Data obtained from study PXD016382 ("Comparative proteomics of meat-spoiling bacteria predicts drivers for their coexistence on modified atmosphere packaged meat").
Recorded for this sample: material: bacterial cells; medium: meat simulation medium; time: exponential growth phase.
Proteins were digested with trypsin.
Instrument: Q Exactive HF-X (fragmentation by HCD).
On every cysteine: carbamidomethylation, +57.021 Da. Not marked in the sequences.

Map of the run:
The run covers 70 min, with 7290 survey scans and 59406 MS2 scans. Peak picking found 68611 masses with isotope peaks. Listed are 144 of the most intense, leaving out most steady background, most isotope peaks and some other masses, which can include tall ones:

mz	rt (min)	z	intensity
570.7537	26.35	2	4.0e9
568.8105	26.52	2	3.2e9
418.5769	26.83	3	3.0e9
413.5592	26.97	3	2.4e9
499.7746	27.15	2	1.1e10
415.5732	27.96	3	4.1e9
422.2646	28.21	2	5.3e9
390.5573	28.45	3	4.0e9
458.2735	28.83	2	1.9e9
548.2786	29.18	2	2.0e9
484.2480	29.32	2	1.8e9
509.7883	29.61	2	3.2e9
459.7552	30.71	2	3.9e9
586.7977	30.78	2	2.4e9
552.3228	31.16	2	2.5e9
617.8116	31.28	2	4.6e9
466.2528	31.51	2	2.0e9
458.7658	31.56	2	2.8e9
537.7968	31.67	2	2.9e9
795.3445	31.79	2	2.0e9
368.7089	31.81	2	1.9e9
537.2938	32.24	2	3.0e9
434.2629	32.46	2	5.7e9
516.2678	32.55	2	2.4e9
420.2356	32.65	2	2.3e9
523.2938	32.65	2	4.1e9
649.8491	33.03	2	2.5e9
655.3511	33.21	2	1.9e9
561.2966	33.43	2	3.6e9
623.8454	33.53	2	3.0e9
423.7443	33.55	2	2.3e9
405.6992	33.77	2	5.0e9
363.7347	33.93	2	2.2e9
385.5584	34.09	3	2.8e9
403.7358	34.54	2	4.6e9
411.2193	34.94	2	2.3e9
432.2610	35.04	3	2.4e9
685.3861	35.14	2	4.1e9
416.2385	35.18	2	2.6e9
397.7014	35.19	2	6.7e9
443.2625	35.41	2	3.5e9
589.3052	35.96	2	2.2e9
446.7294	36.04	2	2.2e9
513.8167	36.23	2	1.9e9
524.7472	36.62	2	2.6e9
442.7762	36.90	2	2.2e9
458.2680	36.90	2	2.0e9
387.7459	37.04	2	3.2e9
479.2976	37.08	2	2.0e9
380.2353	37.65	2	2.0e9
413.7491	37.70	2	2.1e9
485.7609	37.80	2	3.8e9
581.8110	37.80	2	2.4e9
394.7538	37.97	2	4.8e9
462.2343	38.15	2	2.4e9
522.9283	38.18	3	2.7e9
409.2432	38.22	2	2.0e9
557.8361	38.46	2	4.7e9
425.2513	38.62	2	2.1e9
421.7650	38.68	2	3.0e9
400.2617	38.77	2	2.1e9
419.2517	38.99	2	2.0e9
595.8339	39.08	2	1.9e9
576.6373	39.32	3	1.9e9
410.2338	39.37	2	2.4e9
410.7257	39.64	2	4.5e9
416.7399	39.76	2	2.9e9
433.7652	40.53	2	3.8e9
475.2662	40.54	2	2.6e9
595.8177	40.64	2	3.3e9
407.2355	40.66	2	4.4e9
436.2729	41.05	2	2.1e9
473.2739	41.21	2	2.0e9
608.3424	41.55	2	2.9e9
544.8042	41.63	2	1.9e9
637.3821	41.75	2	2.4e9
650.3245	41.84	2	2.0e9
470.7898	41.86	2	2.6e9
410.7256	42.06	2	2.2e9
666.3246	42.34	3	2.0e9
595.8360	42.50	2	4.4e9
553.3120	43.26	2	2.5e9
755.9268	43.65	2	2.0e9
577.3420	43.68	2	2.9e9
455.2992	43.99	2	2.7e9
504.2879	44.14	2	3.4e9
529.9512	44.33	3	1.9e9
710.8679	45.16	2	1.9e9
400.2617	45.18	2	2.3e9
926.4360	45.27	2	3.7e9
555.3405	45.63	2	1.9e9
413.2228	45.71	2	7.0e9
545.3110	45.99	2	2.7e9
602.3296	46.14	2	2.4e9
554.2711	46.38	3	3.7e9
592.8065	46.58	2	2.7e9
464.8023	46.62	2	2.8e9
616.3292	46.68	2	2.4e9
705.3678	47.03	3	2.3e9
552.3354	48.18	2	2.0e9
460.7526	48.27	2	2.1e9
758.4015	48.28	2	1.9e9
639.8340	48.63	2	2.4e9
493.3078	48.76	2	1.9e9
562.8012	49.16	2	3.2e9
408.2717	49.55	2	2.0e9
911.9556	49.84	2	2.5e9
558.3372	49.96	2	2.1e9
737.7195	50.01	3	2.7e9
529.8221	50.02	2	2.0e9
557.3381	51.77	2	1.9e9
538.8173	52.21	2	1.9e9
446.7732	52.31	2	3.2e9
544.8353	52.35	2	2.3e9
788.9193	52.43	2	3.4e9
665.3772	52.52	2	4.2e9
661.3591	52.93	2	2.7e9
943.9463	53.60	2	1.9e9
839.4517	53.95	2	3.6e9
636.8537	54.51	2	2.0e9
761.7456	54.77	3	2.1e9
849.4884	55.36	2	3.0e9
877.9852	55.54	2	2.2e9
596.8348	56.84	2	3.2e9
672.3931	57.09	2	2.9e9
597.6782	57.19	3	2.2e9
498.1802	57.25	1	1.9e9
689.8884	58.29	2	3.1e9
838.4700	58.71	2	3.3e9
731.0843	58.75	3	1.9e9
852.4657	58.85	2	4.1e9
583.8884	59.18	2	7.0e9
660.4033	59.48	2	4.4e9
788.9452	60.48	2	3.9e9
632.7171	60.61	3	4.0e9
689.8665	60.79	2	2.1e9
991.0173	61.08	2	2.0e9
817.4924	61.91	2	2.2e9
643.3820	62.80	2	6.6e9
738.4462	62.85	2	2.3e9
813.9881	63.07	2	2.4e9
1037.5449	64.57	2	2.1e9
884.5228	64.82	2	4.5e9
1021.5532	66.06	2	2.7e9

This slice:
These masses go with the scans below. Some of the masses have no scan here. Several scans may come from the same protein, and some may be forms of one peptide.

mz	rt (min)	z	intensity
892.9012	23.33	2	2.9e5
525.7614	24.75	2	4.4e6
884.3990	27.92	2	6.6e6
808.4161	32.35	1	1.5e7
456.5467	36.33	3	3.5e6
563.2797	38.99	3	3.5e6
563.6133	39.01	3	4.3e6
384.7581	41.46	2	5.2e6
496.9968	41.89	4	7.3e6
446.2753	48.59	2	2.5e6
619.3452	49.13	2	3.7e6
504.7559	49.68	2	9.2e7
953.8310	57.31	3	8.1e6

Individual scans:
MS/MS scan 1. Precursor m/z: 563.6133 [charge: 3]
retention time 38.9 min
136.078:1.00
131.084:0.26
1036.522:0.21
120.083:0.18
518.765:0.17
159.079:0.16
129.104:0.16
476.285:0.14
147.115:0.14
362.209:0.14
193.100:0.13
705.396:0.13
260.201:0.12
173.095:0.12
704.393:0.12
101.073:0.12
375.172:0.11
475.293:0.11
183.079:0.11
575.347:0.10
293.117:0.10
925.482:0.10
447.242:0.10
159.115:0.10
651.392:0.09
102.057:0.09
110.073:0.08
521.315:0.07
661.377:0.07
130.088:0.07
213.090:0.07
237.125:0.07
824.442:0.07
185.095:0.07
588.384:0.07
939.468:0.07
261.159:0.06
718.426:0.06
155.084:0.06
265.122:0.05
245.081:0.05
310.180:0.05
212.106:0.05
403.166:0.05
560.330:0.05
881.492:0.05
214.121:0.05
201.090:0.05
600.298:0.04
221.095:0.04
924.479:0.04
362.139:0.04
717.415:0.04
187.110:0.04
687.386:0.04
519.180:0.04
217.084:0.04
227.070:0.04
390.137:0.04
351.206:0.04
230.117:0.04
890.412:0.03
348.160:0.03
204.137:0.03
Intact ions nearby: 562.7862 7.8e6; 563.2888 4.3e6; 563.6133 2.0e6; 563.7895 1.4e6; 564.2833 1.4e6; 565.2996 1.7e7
Possible sequences:
  SAQTTYPDYTIHYK isolated at M+1	0.99
Fragment matches:
147.115,y1
310.180,y2
447.242,y3
560.330,y4
661.377,y5
824.442,y6
939.468,y7
1036.522,y8
518.765,y8^2
600.298,y9^2
159.079,b2
129.104,y1-H2O
130.088,y1-NH3
131.084,a2
185.095,int PD-CO
212.106,int QT-H2O
213.090,int PD
230.117,int QT
237.125,int TY-CO
265.122,int TY
101.073,Q immonium
110.073,H immonium
136.078,Y immonium

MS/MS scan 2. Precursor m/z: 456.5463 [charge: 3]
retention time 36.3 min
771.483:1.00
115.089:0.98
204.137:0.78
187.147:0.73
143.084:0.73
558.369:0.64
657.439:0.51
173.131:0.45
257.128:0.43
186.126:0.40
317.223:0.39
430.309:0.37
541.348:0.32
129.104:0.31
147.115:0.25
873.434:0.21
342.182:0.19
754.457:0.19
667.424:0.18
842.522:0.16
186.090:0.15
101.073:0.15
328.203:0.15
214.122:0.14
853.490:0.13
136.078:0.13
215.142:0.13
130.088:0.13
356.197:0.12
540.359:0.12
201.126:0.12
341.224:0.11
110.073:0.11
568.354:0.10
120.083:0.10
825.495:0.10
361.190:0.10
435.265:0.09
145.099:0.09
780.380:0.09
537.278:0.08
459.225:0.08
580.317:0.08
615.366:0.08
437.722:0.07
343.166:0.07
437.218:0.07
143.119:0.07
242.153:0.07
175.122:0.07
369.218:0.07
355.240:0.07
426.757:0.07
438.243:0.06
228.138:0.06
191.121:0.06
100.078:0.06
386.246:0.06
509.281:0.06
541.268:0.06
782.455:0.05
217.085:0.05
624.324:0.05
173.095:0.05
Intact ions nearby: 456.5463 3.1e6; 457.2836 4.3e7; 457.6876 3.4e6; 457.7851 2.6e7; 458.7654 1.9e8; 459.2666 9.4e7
Possible sequences:
  ATDYHWTTNMK	0.90
Fragment matches:
147.115,y1
780.380,y6
459.225,y7^2
173.095,b2
130.088,y1-NH3
145.099,a2
110.073,H immonium
136.078,Y immonium

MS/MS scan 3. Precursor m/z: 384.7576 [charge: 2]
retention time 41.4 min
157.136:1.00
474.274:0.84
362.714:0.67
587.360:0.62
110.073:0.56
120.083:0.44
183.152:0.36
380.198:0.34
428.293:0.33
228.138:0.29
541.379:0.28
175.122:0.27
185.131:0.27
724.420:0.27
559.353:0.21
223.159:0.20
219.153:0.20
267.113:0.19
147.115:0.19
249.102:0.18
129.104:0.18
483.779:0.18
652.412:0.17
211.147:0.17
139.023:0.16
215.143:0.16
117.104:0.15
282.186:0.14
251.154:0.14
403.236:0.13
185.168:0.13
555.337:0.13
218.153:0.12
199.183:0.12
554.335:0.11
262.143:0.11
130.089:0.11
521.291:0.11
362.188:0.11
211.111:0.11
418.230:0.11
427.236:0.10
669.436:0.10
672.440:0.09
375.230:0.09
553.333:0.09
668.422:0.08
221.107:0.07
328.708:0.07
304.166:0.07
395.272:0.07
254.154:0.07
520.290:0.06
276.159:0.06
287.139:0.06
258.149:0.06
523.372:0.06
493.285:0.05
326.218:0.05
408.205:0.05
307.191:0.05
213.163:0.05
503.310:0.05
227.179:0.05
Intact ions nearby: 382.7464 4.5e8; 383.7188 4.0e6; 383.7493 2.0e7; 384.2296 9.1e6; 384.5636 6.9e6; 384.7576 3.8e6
Possible sequences:
  VQLPLAK	0.85
Fragment matches:
147.115,y1
218.153,y2
428.293,y4
541.379,y5
669.436,y6
228.138,b2
129.104,y1-H2O
130.089,y1-NH3
652.412,y6-NH3
211.111,b2-NH3

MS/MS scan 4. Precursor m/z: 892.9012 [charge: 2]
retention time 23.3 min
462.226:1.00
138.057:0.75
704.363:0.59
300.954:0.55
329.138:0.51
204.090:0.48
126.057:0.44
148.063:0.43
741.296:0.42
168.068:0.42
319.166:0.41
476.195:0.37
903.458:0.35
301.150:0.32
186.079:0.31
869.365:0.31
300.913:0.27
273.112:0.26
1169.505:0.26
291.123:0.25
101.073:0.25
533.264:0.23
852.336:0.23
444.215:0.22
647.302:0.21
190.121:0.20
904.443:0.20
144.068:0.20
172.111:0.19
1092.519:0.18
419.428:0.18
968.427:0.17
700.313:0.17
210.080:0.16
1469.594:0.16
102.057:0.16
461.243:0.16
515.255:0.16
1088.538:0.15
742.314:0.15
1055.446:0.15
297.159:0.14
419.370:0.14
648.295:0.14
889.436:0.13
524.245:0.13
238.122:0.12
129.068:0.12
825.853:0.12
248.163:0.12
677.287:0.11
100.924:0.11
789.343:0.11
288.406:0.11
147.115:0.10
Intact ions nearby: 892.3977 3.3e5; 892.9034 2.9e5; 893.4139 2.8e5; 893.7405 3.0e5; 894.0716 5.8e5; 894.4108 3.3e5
Possible sequences:
  VSQGNENSVQGCEM(ox)TK isolated at M+1	0.99
Fragment matches:
147.115,y1
248.163,y2
524.245,y4
741.296,y6
869.365,y7
968.427,y8
1055.446,y9
1169.505,y10
1469.594,y13
852.336,y7-NH3
476.195,y8-NH3^2
297.159,b3-H2O
101.073,Q immonium
102.057,E immonium

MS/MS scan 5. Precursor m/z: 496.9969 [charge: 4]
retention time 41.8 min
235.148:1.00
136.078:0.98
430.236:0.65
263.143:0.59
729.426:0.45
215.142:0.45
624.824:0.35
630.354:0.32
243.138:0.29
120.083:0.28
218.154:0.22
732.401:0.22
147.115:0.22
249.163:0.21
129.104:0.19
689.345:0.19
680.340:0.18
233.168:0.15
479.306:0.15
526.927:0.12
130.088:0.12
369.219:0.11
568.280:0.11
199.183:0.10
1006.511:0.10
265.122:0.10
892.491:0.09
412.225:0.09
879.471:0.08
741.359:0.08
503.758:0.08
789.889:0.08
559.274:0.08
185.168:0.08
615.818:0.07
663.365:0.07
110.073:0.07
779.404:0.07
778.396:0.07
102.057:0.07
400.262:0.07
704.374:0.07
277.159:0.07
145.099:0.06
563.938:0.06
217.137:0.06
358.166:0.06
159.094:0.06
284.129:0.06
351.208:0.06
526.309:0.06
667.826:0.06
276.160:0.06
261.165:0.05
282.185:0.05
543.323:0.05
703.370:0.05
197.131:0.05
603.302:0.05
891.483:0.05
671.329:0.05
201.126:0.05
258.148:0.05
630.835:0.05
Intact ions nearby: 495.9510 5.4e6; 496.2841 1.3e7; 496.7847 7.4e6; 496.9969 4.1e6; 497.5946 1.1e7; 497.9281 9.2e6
Possible sequences:
  LYEPFEDSKEHEGYLK isolated at M+1	0.90
Fragment matches:
147.115,y1
603.302,y10^2
667.826,y11^2
741.359,y12^2
789.889,y13^2
526.927,y13^3
277.159,b2
129.104,y1-H2O
130.088,y1-NH3
249.163,a2
102.057,E immonium
110.073,H immonium
120.083,F immonium
136.078,Y immonium

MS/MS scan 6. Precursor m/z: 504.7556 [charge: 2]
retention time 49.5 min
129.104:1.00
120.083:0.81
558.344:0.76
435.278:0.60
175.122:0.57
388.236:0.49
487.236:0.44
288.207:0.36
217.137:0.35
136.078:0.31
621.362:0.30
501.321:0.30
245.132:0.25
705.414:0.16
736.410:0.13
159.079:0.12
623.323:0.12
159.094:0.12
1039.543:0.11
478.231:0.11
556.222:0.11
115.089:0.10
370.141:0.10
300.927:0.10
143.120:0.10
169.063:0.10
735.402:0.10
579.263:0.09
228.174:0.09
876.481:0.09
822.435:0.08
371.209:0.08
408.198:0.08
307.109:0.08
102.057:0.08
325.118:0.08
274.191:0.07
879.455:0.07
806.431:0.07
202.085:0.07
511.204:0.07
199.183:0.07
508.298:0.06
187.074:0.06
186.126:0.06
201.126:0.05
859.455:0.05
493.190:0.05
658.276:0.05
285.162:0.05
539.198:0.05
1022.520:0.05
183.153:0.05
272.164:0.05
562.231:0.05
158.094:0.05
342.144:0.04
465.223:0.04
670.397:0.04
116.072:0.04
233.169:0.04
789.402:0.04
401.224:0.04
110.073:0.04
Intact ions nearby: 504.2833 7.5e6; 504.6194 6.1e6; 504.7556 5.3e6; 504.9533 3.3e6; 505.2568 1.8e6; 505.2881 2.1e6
Possible sequences:
  EGSNWFLR	0.99
Fragment matches:
175.122,y1
288.207,y2
435.278,y3
621.362,y4
735.402,y5
822.435,y6
879.455,y7
187.074,b2
158.094,y1-NH3
169.063,b2-H2O
370.141,b4-H2O
556.222,b5-H2O
102.057,a1
159.079,a2
120.083,F immonium
159.094,W immonium
Further peaks fit a co-eluting peptide: VKPFYGNFGINVR, charge 3, m/z 504.28; its peaks: b2 228.174, y2 274.191, y3 388.236, y4 501.321, y5 558.344, y6 705.414, b7 806.431, y8 876.481, y9 1039.543

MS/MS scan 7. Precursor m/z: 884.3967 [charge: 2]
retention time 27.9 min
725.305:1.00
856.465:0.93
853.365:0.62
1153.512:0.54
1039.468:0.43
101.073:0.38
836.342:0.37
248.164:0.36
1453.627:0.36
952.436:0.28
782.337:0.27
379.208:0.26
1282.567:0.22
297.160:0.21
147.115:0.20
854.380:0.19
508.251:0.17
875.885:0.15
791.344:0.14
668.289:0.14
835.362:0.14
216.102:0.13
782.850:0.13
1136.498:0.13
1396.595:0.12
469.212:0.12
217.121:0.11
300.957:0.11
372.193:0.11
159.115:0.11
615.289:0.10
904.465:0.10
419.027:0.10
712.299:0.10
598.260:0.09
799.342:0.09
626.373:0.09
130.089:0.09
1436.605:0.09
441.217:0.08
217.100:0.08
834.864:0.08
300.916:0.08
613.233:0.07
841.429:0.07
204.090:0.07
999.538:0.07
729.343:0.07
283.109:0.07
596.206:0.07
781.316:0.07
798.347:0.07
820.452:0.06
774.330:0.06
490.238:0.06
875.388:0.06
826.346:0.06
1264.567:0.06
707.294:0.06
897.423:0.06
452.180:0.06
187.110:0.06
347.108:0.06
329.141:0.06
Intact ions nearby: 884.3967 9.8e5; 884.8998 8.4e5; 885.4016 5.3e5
Possible sequences:
  VSQGNENSVQGCEMTK	0.99
Fragment matches:
147.115,y1
248.164,y2
379.208,y3
508.251,y4
668.289,y5
725.305,y6
853.365,y7
952.436,y8
1039.468,y9
1153.512,y10
1282.567,y11
1396.595,y12
1453.627,y13
791.344,y14^2
834.864,y15^2
187.110,b2
372.193,b4
130.089,y1-NH3
490.238,y4-H2O
707.294,y6-H2O
835.362,y7-H2O
836.342,y7-NH3
1436.605,y13-NH3
782.337,y14-H2O^2
826.346,y15-NH3^2
297.160,b3-H2O
469.212,b5-NH3
598.260,b6-NH3
712.299,b7-NH3
798.347,b8-H2O
897.423,b9-H2O
159.115,a2
875.388,parent-H2O^2
875.885,parent-NH3^2
216.102,int SQ
347.108,int GCE
101.073,Q immonium

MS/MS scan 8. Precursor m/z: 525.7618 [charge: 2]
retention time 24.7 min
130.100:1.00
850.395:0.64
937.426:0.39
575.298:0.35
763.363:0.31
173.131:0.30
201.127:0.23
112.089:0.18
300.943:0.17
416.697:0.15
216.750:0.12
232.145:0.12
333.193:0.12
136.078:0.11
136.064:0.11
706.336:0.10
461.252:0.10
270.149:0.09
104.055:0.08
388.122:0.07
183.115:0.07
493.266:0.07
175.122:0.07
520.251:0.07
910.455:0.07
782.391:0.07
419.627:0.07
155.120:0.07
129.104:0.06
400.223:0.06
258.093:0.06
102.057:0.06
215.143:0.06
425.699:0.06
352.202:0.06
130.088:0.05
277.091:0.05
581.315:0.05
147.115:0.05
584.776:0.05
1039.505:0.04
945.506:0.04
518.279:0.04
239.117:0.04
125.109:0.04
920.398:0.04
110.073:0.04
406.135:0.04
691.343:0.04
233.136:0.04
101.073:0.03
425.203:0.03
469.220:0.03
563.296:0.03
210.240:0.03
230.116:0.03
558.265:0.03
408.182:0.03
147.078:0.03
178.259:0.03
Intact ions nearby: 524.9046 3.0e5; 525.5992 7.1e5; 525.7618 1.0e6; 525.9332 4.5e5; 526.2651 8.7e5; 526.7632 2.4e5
Possible sequences:
  LSSGMNQTGR	0.99
Fragment matches:
175.122,y1
232.145,y2
333.193,y3
461.252,y4
575.298,y5
706.336,y6
763.363,y7
850.395,y8
425.699,y8^2
937.426,y9
469.220,y9^2
201.127,b2
558.265,y5-NH3
416.697,y8-H2O^2
920.398,y9-NH3
183.115,b2-H2O
270.149,b3-H2O
173.131,a2
230.116,int QT
101.073,Q immonium
104.055,M immonium
112.089,R-NH3 immonium

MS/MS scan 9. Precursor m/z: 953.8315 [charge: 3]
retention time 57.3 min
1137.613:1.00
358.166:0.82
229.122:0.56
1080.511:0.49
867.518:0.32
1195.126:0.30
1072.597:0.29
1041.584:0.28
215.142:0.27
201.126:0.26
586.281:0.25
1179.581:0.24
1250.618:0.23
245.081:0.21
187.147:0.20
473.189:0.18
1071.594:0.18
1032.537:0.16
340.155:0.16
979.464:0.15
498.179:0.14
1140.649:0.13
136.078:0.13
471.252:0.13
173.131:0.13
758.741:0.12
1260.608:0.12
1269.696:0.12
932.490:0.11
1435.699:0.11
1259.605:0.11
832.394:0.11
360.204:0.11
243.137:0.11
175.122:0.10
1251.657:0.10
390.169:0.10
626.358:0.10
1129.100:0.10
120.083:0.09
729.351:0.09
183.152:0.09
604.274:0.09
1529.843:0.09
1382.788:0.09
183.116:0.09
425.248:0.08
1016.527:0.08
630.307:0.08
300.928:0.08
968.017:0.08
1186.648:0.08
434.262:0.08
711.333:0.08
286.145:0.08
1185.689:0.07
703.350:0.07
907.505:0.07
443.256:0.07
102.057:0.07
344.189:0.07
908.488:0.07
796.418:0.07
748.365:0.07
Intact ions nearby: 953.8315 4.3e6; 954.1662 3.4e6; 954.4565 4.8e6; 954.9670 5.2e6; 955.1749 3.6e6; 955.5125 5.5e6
Possible sequences:
  LDELDPIEQNYFLEVSSPGAERPLK	0.99
Fragment matches:
867.518,y8
434.262,y8^2
1041.584,y10
1140.649,y11
1269.696,y12
1382.788,y13
1529.843,y14
968.017,y17^2
1032.537,y18^2
1137.613,y20^2
1195.126,y21^2
1251.657,y22^2
229.122,b2
358.166,b3
471.252,b4
586.281,b5
796.418,b7
1129.100,y20-NH3^2
340.155,b3-H2O
201.126,a2
443.256,a4
243.137,int EL
245.081,int DE
102.057,E immonium
120.083,F immonium
136.078,Y immonium
Further peaks fit a co-eluting peptide: TLEEGQAVTFEVEDGQR, charge 2, m/z 954.46; its peaks: y1 175.122, b2 215.142, b3 344.189, y3 360.204, y5 604.274, y6 703.350, b7 729.351, y7 832.394, y8 979.464, y9 1080.511, y10 1179.581, y11 1250.618, y13 1435.699

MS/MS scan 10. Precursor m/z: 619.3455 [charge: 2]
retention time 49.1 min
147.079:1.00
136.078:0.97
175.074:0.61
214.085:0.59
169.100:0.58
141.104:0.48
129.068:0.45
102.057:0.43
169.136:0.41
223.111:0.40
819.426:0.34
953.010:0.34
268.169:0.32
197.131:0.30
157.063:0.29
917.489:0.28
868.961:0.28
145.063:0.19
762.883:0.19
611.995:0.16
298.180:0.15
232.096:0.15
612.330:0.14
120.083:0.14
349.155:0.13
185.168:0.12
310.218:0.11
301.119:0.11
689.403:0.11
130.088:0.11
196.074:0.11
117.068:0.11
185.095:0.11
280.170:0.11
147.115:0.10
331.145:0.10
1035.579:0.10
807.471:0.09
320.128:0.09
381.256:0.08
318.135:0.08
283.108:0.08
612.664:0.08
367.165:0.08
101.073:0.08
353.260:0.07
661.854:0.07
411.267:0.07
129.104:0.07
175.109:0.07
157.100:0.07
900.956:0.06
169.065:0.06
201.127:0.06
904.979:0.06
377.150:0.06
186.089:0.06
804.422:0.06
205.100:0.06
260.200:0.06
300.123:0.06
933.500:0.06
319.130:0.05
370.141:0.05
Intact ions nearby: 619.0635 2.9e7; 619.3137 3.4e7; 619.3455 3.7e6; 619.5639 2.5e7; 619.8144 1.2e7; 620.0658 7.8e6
Possible sequences:
  TTDLYSPISIK	0.90
Fragment matches:
147.115,y1
260.200,y2
807.471,y7
1035.579,y9
318.135,b3
129.104,y1-H2O
130.088,y1-NH3
185.095,b2-H2O
300.123,b3-H2O
175.109,a2
136.078,Y immonium

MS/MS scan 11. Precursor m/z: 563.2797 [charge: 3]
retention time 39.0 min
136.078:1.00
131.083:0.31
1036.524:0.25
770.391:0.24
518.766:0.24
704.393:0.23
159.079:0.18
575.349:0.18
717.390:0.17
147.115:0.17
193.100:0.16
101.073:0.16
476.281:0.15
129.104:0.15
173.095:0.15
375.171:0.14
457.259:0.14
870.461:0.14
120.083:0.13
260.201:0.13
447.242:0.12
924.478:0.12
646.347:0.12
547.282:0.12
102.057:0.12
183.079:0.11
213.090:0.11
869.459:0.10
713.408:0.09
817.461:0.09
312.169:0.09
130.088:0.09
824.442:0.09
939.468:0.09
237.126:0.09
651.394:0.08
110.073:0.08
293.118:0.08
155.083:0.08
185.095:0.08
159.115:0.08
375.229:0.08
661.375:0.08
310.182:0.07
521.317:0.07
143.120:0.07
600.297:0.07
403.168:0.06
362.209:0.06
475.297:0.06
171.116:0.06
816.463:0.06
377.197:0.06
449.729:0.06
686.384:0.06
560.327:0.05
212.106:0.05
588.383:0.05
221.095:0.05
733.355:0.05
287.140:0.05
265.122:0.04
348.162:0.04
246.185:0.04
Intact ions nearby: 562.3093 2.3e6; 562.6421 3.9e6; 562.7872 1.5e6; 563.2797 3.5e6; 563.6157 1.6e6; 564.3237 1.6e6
Possible sequences:
  SAQTTYPDYTIHYK	0.99
Fragment matches:
147.115,y1
310.182,y2
447.242,y3
560.327,y4
661.375,y5
824.442,y6
939.468,y7
1036.524,y8
518.766,y8^2
600.297,y9^2
159.079,b2
287.140,b3
129.104,y1-H2O
130.088,y1-NH3
131.083,a2
101.073,Q immonium
110.073,H immonium
136.078,Y immonium
Further peaks fit a co-eluting peptide: RVSNPSEVVAVGDEVK, charge 3, m/z 562.31; its peaks: y2 246.185, y3 375.229, b4 457.259, y5 547.282, y6 646.347, y7 717.390, b7 770.391, y8 816.463, b8 869.459

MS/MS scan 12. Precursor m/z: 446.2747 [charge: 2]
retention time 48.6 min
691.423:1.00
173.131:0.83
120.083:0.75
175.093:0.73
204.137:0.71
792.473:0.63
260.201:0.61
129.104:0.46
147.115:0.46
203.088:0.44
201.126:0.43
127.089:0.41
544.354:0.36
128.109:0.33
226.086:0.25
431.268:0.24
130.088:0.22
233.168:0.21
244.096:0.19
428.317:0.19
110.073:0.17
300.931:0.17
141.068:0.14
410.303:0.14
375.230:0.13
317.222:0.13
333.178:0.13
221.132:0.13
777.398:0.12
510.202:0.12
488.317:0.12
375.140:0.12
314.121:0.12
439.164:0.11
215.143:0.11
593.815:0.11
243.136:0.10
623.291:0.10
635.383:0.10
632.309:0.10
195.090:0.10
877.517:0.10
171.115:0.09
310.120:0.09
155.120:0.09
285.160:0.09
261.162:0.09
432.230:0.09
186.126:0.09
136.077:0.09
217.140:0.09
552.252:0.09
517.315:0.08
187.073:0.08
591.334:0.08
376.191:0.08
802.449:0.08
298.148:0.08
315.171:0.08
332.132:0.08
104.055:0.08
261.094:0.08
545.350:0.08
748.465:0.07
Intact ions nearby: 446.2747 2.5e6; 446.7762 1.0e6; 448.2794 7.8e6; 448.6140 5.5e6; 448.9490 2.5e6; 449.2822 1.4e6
Possible sequences:
  VTFLNGLK	0.99
Fragment matches:
147.115,y1
260.201,y2
317.222,y3
431.268,y4
544.354,y5
691.423,y6
792.473,y7
201.126,b2
129.104,y1-H2O
130.088,y1-NH3
173.131,a2
171.115,int GL
233.168,int FL-CO
261.162,int FL
285.160,int LNG
432.230,int FLNG
120.083,F immonium

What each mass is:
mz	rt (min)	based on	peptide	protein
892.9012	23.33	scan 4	VSQGNENSVQGCEM(ox)TK isolated at M+1	Putative exopolyphosphatase, Ppx (A0A1D2K261)
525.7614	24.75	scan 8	LSSGMNQTGR	Putative exopolyphosphatase, Ppx (A0A1D2K261)
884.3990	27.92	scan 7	VSQGNENSVQGCEMTK	Putative exopolyphosphatase, Ppx (A0A1D2K261)
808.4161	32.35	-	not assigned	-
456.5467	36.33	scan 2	ATDYHWTTNMK	Putative exopolyphosphatase, Ppx (A0A1D2K261)
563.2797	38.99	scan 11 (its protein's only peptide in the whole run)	SAQTTYPDYTIHYK	Zinc ribbon domain-containing protein (A0A1D2KBD7) (rests on one peptide)
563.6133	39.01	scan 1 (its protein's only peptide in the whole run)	SAQTTYPDYTIHYK isolated at M+1	Zinc ribbon domain-containing protein (A0A1D2KBD7) (rests on one peptide)
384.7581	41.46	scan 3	VQLPLAK	-
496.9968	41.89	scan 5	LYEPFEDSKEHEGYLK isolated at M+1	rimP
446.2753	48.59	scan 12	VTFLNGLK	Putative exopolyphosphatase, Ppx (A0A1D2K261)
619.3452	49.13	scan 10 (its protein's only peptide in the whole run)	TTDLYSPISIK	yqjM (rests on one peptide)
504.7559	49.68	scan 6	EGSNWFLR	rimP
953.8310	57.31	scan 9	LDELDPIEQNYFLEVSSPGAERPLK	rimP

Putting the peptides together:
- Scans 2, 4, 7, 8 and 12: 4 peptides of Putative exopolyphosphatase, Ppx (BTBSAS_90033, A0A1D2K261). These scans cover residues 39-48, 170-180, 194-201 and 218-233 of its 303 residues.
- Scans 5, 6 and 9: 3 peptides of Ribosome maturation factor RimP (rimP, A0A1D2L8M6). These scans cover residues 31-38, 63-87 and 104-119 of its 151 residues.